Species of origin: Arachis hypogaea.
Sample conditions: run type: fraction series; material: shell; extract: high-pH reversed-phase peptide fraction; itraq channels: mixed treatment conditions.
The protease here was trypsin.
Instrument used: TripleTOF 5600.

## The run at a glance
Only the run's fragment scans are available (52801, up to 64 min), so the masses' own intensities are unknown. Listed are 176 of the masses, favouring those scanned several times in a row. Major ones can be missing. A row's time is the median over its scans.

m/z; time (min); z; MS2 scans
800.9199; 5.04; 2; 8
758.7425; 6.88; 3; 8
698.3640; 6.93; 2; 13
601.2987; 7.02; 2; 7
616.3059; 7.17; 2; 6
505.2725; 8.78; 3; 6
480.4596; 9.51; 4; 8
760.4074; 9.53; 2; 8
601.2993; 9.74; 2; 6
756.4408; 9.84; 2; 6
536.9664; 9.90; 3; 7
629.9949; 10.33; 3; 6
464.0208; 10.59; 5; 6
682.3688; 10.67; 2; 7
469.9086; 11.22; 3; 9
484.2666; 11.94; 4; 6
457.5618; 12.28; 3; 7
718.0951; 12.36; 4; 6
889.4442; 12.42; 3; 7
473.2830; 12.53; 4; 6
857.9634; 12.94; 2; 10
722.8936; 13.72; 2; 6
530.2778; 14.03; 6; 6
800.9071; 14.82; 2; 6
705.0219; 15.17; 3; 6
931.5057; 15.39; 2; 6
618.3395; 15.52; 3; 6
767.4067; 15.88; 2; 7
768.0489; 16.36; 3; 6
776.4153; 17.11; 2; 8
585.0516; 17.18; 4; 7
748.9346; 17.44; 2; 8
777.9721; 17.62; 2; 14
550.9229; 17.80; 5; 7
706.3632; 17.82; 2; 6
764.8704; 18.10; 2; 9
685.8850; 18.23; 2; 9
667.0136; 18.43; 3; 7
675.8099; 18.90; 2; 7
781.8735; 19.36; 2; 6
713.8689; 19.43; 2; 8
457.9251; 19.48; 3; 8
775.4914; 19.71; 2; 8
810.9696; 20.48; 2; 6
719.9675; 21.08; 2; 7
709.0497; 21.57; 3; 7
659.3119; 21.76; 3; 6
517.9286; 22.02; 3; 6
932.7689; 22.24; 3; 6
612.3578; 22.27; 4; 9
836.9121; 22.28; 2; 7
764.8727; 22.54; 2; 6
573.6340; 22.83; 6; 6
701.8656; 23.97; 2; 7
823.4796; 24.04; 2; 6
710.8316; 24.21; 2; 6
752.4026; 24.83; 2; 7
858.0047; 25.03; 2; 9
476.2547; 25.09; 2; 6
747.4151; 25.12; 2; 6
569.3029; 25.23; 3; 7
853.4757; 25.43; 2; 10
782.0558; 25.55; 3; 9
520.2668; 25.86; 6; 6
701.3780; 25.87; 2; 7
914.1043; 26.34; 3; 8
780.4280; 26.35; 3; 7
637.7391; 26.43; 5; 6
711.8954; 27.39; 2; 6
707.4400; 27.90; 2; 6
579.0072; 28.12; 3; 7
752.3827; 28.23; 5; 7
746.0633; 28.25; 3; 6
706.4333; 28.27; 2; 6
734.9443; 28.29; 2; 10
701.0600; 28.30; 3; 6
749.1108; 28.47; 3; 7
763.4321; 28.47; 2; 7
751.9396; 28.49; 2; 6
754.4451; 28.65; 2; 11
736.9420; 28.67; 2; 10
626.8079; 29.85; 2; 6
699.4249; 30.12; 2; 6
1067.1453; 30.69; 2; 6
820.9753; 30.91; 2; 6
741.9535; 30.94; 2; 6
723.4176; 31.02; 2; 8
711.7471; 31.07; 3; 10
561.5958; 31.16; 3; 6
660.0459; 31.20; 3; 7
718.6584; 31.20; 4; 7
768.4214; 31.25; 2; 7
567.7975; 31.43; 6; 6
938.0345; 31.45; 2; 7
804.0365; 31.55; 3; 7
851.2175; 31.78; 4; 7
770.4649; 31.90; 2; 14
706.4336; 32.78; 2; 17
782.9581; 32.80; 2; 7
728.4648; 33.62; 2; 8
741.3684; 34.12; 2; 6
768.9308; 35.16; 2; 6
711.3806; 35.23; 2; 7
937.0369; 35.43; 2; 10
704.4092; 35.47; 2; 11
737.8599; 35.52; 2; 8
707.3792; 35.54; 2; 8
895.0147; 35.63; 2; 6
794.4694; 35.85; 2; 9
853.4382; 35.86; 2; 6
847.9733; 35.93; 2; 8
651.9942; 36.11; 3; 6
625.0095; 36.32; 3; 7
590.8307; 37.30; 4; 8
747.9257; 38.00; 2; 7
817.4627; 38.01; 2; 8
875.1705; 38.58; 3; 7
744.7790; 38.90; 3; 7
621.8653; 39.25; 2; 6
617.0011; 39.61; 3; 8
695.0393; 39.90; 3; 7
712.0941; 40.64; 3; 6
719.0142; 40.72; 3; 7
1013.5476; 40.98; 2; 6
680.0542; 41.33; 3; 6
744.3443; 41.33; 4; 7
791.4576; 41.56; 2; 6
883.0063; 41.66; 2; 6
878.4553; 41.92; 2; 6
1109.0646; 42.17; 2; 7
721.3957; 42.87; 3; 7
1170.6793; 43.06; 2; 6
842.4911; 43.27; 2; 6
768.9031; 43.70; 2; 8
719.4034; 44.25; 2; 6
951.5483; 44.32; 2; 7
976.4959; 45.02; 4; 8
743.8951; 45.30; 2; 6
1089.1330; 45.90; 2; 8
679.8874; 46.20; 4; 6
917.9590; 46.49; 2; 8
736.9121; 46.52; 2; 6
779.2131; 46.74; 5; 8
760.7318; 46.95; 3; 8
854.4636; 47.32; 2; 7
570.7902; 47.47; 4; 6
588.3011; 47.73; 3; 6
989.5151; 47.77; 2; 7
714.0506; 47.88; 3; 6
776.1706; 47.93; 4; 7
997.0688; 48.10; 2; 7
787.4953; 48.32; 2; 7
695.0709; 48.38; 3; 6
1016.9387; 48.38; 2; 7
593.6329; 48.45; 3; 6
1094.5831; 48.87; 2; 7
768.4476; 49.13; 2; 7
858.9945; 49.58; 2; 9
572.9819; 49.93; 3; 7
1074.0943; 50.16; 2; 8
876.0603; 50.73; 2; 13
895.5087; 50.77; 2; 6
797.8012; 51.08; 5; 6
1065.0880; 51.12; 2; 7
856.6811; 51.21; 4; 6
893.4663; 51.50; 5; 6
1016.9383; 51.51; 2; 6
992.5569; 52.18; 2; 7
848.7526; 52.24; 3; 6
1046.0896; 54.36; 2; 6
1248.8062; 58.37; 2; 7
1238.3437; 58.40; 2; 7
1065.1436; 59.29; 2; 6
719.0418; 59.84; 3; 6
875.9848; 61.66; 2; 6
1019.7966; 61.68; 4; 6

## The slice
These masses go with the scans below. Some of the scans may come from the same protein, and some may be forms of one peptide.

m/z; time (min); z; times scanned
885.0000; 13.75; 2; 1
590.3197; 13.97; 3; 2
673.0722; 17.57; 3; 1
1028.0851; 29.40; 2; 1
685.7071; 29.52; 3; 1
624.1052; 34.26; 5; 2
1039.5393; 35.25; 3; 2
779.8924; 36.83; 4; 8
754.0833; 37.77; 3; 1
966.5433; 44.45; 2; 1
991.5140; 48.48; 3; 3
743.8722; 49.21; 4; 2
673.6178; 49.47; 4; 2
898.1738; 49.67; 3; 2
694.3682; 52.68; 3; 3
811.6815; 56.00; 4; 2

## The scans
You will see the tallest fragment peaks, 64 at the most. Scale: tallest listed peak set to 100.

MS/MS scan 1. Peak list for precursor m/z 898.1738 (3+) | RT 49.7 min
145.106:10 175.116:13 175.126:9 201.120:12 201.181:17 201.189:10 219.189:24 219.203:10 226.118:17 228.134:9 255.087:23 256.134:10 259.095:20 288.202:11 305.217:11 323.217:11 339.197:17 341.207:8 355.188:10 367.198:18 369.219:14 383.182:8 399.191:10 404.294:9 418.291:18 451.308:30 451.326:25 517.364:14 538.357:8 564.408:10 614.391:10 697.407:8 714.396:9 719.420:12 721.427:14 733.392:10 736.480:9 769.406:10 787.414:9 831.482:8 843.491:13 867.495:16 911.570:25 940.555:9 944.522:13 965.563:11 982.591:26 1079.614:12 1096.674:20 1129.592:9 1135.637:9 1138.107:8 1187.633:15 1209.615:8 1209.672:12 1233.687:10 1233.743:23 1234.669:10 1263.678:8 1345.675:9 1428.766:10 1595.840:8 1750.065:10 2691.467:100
Interpreted peaks: 175.116 y1; 288.202 y2; 418.291 b1; 517.364 b2; 614.391 y6; 719.420 b4; 911.570 y9; 965.563 b6; 982.591 y10; 1079.614 b7; 1233.687 y12; 1345.675 b9; 1595.840 b11; 2691.467 prec
Sequence: (+304.21)-IVSDFVNEHIHNAPSLAAALIR selected as M+1
P(correct): 0.55
Other contenders: (+304.21)-IVSDFVN(+0.98)EHIHNAPSLAAALIR 0.30; (+304.21)-IVSDFVNEHIHN(+0.98)APSLAAALIR 0.15
Either deamidation, or the instrument picked a heavier isotope.

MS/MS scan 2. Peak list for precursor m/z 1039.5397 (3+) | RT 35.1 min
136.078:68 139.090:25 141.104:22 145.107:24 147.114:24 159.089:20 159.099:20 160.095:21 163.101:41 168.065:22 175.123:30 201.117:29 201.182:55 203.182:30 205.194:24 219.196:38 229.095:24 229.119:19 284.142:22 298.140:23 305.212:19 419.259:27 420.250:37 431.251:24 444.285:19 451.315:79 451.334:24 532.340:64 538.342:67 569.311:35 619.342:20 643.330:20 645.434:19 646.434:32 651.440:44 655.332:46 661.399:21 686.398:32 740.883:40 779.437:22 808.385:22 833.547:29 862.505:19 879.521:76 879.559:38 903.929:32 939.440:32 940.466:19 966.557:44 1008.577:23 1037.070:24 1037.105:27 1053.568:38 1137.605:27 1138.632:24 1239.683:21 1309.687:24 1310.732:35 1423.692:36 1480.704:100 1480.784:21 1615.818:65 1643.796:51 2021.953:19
Interpreted peaks: 136.078 immonium Y; 159.089 immonium W; 305.212 intact tag; 431.251 b5++; 451.315 y1; 532.340 b2; 538.342 y2; 569.311 b7++; 651.440 y3; 655.332 b9++; 661.399 b3; 740.883 b12++; 862.505 y5-NH3; 879.521 y5; 903.929 b14++; 939.440 b15++; 966.557 y6; 1008.577 b6; 1053.568 y7; 1137.605 b7; 1239.683 y8; 1309.687 b9; 1310.732 y9; 1423.692 b11; 1480.704 b12; 1643.796 b13
Sequence: (+304.21)-RAETVFEGDGGGYYAWSSPMLSK(+304.21)
P(correct): 0.99

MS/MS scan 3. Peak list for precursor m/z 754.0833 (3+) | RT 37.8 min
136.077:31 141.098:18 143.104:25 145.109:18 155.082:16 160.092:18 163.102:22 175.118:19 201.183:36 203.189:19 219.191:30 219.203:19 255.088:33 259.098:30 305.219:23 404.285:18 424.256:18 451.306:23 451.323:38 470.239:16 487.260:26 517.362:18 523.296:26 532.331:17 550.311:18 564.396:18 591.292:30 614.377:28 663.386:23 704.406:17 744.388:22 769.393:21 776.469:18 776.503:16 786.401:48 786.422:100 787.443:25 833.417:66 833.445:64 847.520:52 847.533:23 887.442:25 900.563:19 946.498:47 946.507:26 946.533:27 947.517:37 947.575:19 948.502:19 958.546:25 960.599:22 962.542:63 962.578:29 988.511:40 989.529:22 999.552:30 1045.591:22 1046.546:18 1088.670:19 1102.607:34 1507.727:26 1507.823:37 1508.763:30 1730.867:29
Interpreted peaks: 404.285 b1; 451.323 y1; 523.296 y6++; 946.533 y5; 1045.591 y6; 1102.607 b9
Sequence: (+304.21)-VNAAGALSNLVRHSDK(+304.21)
P(correct): 0.35

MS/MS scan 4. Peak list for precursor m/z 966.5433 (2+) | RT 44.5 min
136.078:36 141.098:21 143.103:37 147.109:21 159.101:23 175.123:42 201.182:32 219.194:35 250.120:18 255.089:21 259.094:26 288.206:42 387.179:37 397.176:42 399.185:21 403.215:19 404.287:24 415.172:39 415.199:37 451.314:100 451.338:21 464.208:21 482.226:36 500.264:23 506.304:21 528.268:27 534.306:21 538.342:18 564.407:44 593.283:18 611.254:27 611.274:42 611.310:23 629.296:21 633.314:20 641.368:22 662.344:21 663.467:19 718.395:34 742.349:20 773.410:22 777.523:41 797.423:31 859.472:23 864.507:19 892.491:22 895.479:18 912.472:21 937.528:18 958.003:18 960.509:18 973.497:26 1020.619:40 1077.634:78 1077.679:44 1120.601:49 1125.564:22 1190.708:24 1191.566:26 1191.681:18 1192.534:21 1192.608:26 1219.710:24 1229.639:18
Interpreted peaks: 399.185 b4; 415.172 internal GGWN; 451.314 y1; 482.226 b5-H2O; 528.268 internal PSTEI; 564.407 y2; 611.274 b6-H2O; 663.467 y3; 742.349 b7; 777.523 y4; 912.472 b9; 1020.619 y6; 1077.634 y7; 1190.708 y8
Sequence: (+42.01)-ATPSTEIIGGWNVIK(+304.21)
P(correct): 0.99

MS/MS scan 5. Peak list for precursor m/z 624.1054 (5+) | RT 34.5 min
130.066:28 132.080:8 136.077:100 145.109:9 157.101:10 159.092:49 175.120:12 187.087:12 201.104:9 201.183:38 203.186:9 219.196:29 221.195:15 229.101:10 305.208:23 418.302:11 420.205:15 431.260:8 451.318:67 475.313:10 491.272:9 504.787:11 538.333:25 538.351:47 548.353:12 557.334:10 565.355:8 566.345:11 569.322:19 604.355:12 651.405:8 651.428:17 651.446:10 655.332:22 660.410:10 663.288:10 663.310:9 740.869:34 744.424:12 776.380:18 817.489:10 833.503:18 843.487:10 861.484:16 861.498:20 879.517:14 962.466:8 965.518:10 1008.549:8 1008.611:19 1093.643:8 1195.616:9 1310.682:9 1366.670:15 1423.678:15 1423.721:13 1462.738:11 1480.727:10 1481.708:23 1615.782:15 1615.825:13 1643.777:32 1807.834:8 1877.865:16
The same neutral mass as scan 2, in a different charge state. Recurring here: that scan's b11, b12, b12++, b13, y1, y2, y3 and y5.
Interpreted peaks: 136.077 immonium Y; 159.092 immonium W; 305.208 intact tag; 431.260 b5++; 451.318 y1; 504.787 b6++; 538.351 y2; 569.322 b7++; 651.428 y3; 655.332 b9++; 740.869 b12++; 744.424 b4-H2O; 833.503 a5; 843.487 b5-H2O; 861.498 b5; 879.517 y5; 1008.549 b6; 1310.682 y9; 1366.670 b10; 1423.721 b11; 1462.738 b12-H2O; 1480.727 b12; 1615.782 a13; 1643.777 b13; 1877.865 b15
Sequence: (+304.21)-RAETVFEGDGGGYYAWSSPMLSK(+304.21)
P(correct): 0.99

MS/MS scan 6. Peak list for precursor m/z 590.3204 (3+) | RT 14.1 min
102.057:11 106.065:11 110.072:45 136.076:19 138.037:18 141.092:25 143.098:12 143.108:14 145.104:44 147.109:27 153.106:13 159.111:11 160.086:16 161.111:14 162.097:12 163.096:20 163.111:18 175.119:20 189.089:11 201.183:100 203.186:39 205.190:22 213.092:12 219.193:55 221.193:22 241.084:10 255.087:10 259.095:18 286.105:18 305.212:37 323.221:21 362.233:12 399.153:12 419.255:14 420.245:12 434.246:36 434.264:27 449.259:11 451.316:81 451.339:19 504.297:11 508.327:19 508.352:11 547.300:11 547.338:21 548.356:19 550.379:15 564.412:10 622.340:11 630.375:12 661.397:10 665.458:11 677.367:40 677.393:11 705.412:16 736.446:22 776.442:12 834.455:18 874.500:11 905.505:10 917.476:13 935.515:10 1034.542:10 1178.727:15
Interpreted peaks: 305.212 intact tag; 362.233 b1; 449.259 b2; 451.316 y1; 677.367 b4; 776.442 b5; 905.505 b6; 1034.542 b7
Sequence: (+304.21)-GSLDVEEQVGK(+304.21)
P(correct): 0.90

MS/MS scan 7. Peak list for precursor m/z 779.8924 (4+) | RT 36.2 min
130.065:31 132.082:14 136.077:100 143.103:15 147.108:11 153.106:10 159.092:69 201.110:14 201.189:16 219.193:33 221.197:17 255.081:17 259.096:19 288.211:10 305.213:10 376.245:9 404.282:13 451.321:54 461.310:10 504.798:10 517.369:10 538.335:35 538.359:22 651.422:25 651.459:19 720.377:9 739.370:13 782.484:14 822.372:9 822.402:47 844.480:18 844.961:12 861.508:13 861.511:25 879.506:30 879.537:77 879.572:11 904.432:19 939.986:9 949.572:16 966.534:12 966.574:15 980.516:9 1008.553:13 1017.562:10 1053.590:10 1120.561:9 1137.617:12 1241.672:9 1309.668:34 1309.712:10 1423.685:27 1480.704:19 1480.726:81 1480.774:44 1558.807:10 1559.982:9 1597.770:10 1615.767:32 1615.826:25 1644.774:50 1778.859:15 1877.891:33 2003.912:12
Same neutral mass as scan 5, in a different charge state, but 2 min later. The peaks in common include scan 5's b5, b6++, b12, b15, y1, y2, y3 and y5.
Interpreted peaks: 136.077 immonium Y; 159.092 immonium W; 305.213 intact tag; 451.321 y1; 461.310 b1; 504.798 b6++; 538.359 y2; 651.422 y3; 782.484 y4; 822.402 b13++; 844.480 b5-NH3; 861.511 b5; 879.537 y5; 966.574 y6; 1053.590 y7; 1137.617 b7; 1309.668 b9; 1423.685 b11; 1480.726 b12; 1877.891 b15
Sequence: (+304.21)-RAETVFEGDGGGYYAWSSPMLSK(+304.21)
P(correct): 0.99

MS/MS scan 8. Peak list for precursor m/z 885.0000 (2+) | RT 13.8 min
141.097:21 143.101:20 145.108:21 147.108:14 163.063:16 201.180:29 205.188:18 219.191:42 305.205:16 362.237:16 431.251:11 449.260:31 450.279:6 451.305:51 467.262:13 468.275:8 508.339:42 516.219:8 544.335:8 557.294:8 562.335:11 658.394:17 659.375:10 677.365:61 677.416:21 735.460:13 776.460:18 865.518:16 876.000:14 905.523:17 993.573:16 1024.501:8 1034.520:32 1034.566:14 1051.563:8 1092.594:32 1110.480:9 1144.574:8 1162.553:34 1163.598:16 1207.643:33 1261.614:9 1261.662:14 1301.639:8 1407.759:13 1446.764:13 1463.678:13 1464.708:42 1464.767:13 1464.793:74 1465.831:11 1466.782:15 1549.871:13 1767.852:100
Same neutral mass as scan 6, in a different charge state and at about the same time. Recurring here: that scan's b1, b2, b4, b5 and b7.
Interpreted peaks: 362.237 b1; 431.251 b2-H2O; 449.260 b2; 508.339 y2; 544.335 b3-H2O; 659.375 b4-H2O; 677.365 b4; 735.460 y4; 776.460 b5; 876.000 prec-H2O++; 1034.520 b7; 1144.574 b8-H2O; 1207.643 y8; 1261.662 b9; 1301.639 b10-NH3; 1407.759 y10
Sequence: (+304.21)-GSLDVEEQVGK(+304.21)
P(correct): 0.99

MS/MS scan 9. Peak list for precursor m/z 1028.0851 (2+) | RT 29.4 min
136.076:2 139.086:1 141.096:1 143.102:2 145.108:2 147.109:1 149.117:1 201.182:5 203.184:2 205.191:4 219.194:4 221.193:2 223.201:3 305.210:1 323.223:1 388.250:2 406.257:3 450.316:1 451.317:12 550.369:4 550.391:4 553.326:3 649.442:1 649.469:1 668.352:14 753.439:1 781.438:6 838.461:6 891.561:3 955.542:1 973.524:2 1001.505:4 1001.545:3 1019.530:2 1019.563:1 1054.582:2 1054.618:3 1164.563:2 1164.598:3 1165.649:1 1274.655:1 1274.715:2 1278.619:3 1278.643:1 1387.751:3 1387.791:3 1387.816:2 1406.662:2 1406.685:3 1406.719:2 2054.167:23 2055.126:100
Interpreted peaks: 136.076 immonium Y; 305.210 intact tag; 406.257 b1; 451.317 y1; 550.391 y2; 553.326 b2; 649.442 y3; 668.352 b3; 753.439 a4; 781.438 b4; 838.461 b5; 891.561 y5; 973.524 a6; 1001.505 b6; 1019.563 prec-NH3++; 1054.618 y6; 1164.598 b7; 1274.715 y8; 1278.619 b8; 1387.791 y9; 1406.685 b9; 2055.126 prec
Sequence: (+304.21)-TFDLGYYNQVVK(+304.21)
P(correct): 0.99

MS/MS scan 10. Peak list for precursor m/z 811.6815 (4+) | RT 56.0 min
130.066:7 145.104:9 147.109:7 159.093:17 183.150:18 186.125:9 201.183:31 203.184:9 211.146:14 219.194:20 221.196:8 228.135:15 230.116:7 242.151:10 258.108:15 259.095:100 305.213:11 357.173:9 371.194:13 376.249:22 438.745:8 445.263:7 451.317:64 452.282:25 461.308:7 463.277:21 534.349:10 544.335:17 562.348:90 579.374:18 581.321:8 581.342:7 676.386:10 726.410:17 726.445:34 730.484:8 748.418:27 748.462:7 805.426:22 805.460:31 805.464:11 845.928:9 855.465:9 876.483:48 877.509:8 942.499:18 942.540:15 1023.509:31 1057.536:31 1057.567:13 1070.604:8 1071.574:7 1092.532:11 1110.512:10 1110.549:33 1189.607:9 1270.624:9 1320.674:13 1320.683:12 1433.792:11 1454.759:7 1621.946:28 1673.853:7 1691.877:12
Interpreted peaks: 159.093 immonium W; 228.135 internal LN; 242.151 internal IQ; 258.108 internal QE; 305.213 intact tag; 357.173 internal QEV; 376.249 b1; 445.263 b2-H2O; 451.317 y1; 452.282 internal PIIQ; 463.277 b2; 534.349 a3; 544.335 b3-H2O; 562.348 b3; 579.374 y2; 726.445 y3; 748.418 b4; 805.460 b5; 876.483 b6; 942.499 y5; 1023.509 b7; 1057.536 y6; 1092.532 b8-H2O; 1110.549 b8; 1189.607 b9-H2O; 1320.683 b10; 1433.792 b11; 1454.759 y10; 1673.853 b13-NH3
Sequence: (+304.21)-ASVWGAM(+15.99)SPIIQEVALNVDSEFQK(+304.21)
P(correct): 0.99

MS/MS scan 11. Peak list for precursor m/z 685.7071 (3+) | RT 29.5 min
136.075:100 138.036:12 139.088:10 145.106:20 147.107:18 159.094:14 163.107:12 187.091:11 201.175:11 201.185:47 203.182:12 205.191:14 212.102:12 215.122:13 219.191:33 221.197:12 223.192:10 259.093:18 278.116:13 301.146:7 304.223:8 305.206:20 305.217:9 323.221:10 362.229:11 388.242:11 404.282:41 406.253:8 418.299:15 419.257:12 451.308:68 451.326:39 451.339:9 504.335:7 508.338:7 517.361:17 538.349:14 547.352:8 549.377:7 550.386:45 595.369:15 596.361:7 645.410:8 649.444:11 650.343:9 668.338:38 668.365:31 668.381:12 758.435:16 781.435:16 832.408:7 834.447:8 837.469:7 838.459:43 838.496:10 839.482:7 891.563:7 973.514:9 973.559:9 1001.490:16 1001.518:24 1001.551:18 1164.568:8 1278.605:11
Same neutral mass as scan 9, in a different charge state and at about the same time. Shared peaks include scan 9's b3, b4, b5, b6, y1, y2, y3 and y5.
Interpreted peaks: 136.075 immonium Y; 406.253 b1; 451.326 y1; 550.386 y2; 649.444 y3; 650.343 b3-H2O; 668.365 b3; 781.435 b4; 838.459 b5; 891.563 y5; 1001.518 b6; 1164.568 b7
Sequence: (+304.21)-TFDLGYYNQVVK(+304.21)
P(correct): 0.99

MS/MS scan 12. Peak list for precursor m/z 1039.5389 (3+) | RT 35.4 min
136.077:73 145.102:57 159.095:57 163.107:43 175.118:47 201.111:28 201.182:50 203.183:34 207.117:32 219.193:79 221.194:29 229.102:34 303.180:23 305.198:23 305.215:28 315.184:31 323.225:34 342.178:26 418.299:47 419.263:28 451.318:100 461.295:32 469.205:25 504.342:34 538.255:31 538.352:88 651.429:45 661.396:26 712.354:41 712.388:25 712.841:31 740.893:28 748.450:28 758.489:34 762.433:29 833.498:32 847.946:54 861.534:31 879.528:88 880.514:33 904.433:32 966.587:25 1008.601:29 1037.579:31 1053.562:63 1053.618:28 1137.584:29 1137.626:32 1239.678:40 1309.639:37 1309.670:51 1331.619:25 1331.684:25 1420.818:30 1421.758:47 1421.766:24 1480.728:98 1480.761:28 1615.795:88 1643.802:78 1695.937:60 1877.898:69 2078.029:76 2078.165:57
The same precursor as scan 2 and at about the same time. Shared peaks include scan 2's b9, b12, b13, y1, y2, y3, y5 and y8.
Interpreted peaks: 136.077 immonium Y; 305.215 intact tag; 451.318 y1; 538.352 y2; 651.429 y3; 661.396 b3; 712.354 b11++; 762.433 b4; 861.534 y5-H2O; 879.528 y5; 1137.626 b7; 1239.678 y8; 1309.670 b9; 1480.728 b12; 1615.795 a13; 1643.802 b13; 1877.898 b15
Sequence: (+304.21)-RAETVFEGDGGGYYAWSSPMLSK(+304.21)
P(correct): 0.99

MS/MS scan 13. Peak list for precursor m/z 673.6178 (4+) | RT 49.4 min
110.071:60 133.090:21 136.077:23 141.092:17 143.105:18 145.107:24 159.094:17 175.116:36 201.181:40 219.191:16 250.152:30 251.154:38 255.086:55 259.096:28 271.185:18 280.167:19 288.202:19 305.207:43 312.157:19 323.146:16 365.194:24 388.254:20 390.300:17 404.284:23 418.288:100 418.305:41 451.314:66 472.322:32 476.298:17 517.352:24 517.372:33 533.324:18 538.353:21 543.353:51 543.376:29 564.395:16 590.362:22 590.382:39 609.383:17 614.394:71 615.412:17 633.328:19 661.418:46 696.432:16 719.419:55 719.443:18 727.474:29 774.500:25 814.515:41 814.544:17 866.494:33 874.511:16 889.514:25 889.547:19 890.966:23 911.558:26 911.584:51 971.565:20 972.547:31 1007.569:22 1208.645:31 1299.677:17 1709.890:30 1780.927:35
Interpreted peaks: 110.071 immonium H; 175.116 y1; 288.202 y2; 323.146 internal HNA; 365.194 internal IHN; 390.300 a1; 418.305 b1; 472.322 y4; 517.372 b2; 543.353 y5; 614.394 y6; 719.419 b4; 727.474 y7; 814.515 y8; 866.494 b5; 890.966 b13++; 911.558 y9; 1208.645 b8; 1709.890 b12; 1780.927 b13
Sequence: (+304.21)-IVSDFVNEHIHNAPSLAAALIR
P(correct): 0.99

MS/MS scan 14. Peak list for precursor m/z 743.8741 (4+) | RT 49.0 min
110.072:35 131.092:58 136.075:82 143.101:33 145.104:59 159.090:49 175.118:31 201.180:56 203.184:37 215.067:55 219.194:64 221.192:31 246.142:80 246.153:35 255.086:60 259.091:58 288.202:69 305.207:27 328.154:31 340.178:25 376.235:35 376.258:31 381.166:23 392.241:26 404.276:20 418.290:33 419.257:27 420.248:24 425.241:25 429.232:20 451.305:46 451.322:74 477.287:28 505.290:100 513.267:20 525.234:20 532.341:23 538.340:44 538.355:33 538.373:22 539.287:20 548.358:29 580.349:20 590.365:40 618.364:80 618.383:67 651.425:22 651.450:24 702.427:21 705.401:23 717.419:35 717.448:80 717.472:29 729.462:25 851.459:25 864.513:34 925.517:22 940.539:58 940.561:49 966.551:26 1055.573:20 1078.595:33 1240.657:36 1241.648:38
Interpreted peaks: 136.075 immonium Y; 159.090 immonium W; 451.322 y1; 505.290 b2; 538.355 y2; 618.383 b3; 651.425 y3; 717.448 b4; 864.513 b5; 966.551 y6
Sequence: (+304.21)-AEIVFEGDGGGYYAWSSPMLSK(+304.21)
P(correct): 0.90

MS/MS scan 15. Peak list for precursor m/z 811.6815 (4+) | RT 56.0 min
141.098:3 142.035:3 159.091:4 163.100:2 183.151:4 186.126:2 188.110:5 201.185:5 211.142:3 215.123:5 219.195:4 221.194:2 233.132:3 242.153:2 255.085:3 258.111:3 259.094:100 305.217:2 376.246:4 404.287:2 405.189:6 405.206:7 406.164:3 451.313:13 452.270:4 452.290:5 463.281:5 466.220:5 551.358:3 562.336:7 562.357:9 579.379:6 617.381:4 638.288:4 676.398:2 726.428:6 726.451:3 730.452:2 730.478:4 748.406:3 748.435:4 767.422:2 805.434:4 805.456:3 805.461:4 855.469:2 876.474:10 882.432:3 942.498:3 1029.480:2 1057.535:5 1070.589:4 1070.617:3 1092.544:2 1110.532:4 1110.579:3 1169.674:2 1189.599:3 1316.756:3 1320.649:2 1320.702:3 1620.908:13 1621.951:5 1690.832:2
The same precursor as scan 10 and at about the same time. Recurring here: that scan's b4, b5, b6, b10, y1, y2, y3 and y6.
Interpreted peaks: 159.091 immonium W; 376.246 b1; 451.313 y1; 452.290 internal PIIQ; 463.281 b2; 562.357 b3; 579.379 y2; 726.451 y3; 748.435 b4; 805.456 b5; 876.474 b6; 1057.535 y6; 1092.544 b8-H2O; 1189.599 b9-H2O; 1320.702 b10
Sequence: (+304.21)-ASVWGAM(+15.99)SPIIQEVALNVDSEFQK(+304.21)
P(correct): 0.90

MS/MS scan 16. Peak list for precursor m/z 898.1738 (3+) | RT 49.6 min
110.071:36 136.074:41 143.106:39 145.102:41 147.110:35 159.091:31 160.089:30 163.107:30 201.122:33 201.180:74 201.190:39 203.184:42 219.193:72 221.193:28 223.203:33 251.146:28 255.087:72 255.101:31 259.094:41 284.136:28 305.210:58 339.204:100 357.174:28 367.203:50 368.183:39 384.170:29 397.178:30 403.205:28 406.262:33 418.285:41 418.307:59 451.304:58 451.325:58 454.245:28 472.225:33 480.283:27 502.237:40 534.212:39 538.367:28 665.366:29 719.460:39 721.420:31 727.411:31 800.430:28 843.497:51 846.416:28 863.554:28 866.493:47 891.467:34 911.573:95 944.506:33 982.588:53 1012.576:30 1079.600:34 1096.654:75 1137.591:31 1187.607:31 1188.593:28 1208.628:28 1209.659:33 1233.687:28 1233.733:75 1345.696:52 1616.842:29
Interpreted peaks: 110.071 immonium H; 305.210 intact tag; 866.493 b5; 911.573 y9; 982.588 y10; 1079.600 b7; 1096.654 y11; 1137.591 y21++; 1208.628 b8; 1233.687 y12; 1345.696 b9
Sequence: (+304.21)-IVSDFVNEHIHNAPSLAAALIR selected as M+1
P(correct): 0.85

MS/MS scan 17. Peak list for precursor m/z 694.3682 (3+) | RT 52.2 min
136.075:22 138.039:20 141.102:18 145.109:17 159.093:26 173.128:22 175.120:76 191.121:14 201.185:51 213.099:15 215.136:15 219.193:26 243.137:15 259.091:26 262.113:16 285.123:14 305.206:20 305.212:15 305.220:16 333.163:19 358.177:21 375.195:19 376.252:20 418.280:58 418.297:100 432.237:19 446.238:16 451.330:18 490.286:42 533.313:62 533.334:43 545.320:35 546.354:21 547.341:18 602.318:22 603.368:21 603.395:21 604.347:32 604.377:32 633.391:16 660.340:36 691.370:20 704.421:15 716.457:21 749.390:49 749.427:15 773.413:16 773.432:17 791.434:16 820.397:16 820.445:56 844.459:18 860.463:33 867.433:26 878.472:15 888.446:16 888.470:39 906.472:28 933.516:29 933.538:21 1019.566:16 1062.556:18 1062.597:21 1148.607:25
Interpreted peaks: -
Sequence: no confident match

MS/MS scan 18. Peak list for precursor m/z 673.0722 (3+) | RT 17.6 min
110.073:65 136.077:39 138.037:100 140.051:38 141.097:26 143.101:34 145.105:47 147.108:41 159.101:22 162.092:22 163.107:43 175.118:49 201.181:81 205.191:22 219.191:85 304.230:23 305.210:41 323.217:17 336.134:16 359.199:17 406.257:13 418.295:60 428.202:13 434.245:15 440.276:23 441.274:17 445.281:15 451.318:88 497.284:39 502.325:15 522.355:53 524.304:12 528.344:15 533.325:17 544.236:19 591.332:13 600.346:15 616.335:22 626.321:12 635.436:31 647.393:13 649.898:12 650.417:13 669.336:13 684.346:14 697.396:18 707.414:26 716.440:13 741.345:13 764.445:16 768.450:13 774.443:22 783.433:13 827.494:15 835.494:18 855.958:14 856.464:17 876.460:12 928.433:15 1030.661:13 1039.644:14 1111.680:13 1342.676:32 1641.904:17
Interpreted peaks: -
Sequence: no peptide assigned

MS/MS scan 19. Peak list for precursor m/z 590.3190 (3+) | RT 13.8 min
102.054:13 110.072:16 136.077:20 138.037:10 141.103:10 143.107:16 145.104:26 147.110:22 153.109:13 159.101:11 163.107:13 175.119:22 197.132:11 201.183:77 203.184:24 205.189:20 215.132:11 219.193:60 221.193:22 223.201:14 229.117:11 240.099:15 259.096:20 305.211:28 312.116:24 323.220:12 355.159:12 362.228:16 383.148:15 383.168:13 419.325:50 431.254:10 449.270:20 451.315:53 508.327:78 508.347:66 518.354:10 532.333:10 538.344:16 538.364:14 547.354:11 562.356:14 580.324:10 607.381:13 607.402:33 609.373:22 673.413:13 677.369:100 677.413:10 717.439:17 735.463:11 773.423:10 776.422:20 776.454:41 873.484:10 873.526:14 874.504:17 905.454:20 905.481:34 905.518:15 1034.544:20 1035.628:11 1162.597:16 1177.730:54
The same precursor as scan 6 and at about the same time. Shared peaks include that scan's b1, b2, b4, b5, b7 and y1.
Interpreted peaks: 102.054 immonium E; 305.211 intact tag; 362.228 b1; 431.254 b2-H2O; 449.270 b2; 451.315 y1; 508.347 y2; 562.356 b3; 607.402 y3; 677.369 b4; 735.463 y4; 776.454 b5; 905.481 b6; 1034.544 b7; 1162.597 b8
Sequence: (+304.21)-GSLDVEEQVGK(+304.21)
P(correct): 0.99

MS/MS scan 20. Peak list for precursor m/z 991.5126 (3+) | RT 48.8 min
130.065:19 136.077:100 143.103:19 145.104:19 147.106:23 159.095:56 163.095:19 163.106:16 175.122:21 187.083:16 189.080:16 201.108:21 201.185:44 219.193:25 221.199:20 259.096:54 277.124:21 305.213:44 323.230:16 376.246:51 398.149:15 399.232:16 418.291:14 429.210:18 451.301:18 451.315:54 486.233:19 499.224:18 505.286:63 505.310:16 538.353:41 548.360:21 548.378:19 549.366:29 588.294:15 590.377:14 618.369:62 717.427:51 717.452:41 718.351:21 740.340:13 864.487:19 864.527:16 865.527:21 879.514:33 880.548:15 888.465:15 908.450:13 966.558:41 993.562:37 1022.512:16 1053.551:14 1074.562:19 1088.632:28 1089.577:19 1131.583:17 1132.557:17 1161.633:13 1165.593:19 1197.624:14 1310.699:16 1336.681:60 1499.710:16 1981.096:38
Same neutral mass as scan 14, at another charge and at about the same time. Recurring here: that scan's b2, b3, b4, b5, y1, y2 and y6.
Interpreted peaks: 136.077 immonium Y; 305.213 intact tag; 376.246 b1; 451.315 y1; 505.286 b2; 538.353 y2; 590.377 a3; 618.369 b3; 717.452 b4; 864.527 b5; 879.514 y5; 966.558 y6; 993.562 b6; 1165.593 b8; 1310.699 y9; 1336.681 b11; 1499.710 b12
Sequence: (+304.21)-AEIVFEGDGGGYYAWSSPMLSK(+304.21)
P(correct): 0.99

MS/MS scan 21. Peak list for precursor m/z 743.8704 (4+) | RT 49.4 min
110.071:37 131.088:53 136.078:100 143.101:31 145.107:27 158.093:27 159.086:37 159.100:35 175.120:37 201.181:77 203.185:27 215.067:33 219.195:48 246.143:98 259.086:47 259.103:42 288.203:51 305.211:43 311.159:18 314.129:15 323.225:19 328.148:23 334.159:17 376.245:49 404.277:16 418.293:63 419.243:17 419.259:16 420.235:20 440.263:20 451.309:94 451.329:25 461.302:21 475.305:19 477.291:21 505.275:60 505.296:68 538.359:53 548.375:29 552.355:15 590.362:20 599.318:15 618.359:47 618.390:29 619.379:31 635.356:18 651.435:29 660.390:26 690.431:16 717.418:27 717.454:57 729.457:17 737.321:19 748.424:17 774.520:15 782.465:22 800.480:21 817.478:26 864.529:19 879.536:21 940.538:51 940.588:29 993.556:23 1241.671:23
The same precursor as scan 14 and at about the same time. The peaks in common include scan 14's b2, b4, b5, y2 and y3.
Interpreted peaks: 136.078 immonium Y; 376.245 b1; 440.263 y5++; 477.291 a2; 505.296 b2; 538.359 y2; 651.435 y3; 717.454 b4; 782.465 y4; 864.529 b5; 879.536 y5; 993.556 b6
Sequence: (+304.21)-AEIVFEGDGGGYYAWSSPMLSK(+304.21)
P(correct): 0.90

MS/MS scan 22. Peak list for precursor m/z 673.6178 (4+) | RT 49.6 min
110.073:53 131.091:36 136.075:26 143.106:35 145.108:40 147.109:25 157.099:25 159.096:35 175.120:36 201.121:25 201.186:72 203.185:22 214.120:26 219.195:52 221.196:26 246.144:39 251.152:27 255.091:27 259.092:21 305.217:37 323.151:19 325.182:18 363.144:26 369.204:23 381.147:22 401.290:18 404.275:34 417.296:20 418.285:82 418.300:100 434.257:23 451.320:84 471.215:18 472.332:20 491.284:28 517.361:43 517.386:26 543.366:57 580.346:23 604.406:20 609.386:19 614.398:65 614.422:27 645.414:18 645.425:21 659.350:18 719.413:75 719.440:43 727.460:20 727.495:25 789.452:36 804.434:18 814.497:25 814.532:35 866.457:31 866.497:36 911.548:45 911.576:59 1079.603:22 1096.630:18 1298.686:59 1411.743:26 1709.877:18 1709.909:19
The same precursor as scan 13 and at about the same time. Recurring here: scan 13's b5, b12, y1, y4, y5, y6, y8 and y9.
Interpreted peaks: 110.073 immonium H; 175.120 y1; 214.120 internal AAA; 305.217 intact tag; 323.151 internal HNA; 401.290 y3; 418.300 b1; 472.332 y4; 517.361 b2; 543.366 y5; 604.406 b3; 614.398 y6; 719.413 b4; 727.495 y7; 814.532 y8; 866.497 b5; 911.576 y9; 1079.603 b7; 1096.630 y11; 1709.877 b12; 1709.909 y16-NH3
Sequence: (+304.21)-IVSDFVNEHIHNAPSLAAALIR
P(correct): 0.99

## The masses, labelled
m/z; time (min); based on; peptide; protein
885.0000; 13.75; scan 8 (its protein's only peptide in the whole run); (+304.21)-GSLDVEEQVGK(+304.21); Uncharacterized protein (A0A445B455) (rests on one peptide)
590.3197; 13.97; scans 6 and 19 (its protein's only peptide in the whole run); (+304.21)-GSLDVEEQVGK(+304.21); Uncharacterized protein (A0A445B455) (rests on one peptide)
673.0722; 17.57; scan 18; unlabelled; -
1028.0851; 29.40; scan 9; (+304.21)-TFDLGYYNQVVK(+304.21); Peroxidase (A0A444Y6R0)
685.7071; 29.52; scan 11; (+304.21)-TFDLGYYNQVVK(+304.21); Peroxidase (A0A444Y6R0)
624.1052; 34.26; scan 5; (+304.21)-RAETVFEGDGGGYYAWSSPMLSK(+304.21); Cupin type-1 domain-containing protein (A0A445DN63)
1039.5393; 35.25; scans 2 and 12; (+304.21)-RAETVFEGDGGGYYAWSSPMLSK(+304.21); Cupin type-1 domain-containing protein (A0A445DN63)
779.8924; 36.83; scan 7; (+304.21)-RAETVFEGDGGGYYAWSSPMLSK(+304.21); Cupin type-1 domain-containing protein (A0A445DN63)
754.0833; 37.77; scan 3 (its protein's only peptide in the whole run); (+304.21)-VNAAGALSNLVRHSDK(+304.21) (only a guess); non-specific serine/threonine protein kinase (A0A444ZBG2), if the peptide is right (rests on one peptide)
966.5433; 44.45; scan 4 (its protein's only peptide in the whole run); (+42.01)-ATPSTEIIGGWNVIK(+304.21); Cystatin domain-containing protein (A0A445EVB5) (rests on one peptide)
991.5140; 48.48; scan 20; (+304.21)-AEIVFEGDGGGYYAWSSPMLSK(+304.21); a variant or close relative of Cupin type-1 domain-containing protein (A0A445DN63)
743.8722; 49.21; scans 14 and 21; (+304.21)-AEIVFEGDGGGYYAWSSPMLSK(+304.21); a variant or close relative of Cupin type-1 domain-containing protein (A0A445DN63)
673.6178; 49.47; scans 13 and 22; (+304.21)-IVSDFVNEHIHNAPSLAAALIR; Peroxidase (A0A444Y6R0)
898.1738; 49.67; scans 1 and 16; (+304.21)-IVSDFVNEHIHNAPSLAAALIR selected as M+1; Peroxidase (A0A444Y6R0)
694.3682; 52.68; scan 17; unlabelled; -
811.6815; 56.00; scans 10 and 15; (+304.21)-ASVWGAM(+15.99)SPIIQEVALNVDSEFQK(+304.21); Cupin type-1 domain-containing protein (A0A445DN63)

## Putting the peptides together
- Scans 1, 9, 11, 13, 16 and 22: 2 peptides of Peroxidase (Ahy_B08g093731, A0A444Y6R0). These scans cover residues 42-63 and 251-262 of its 327 residues.
- Scans 2, 5, 7, 10, 12, 14, 15, 20 and 21: 3 peptides of Cupin type-1 domain-containing protein (Ahy_A03g010686, A0A445DN63) or of its close relatives.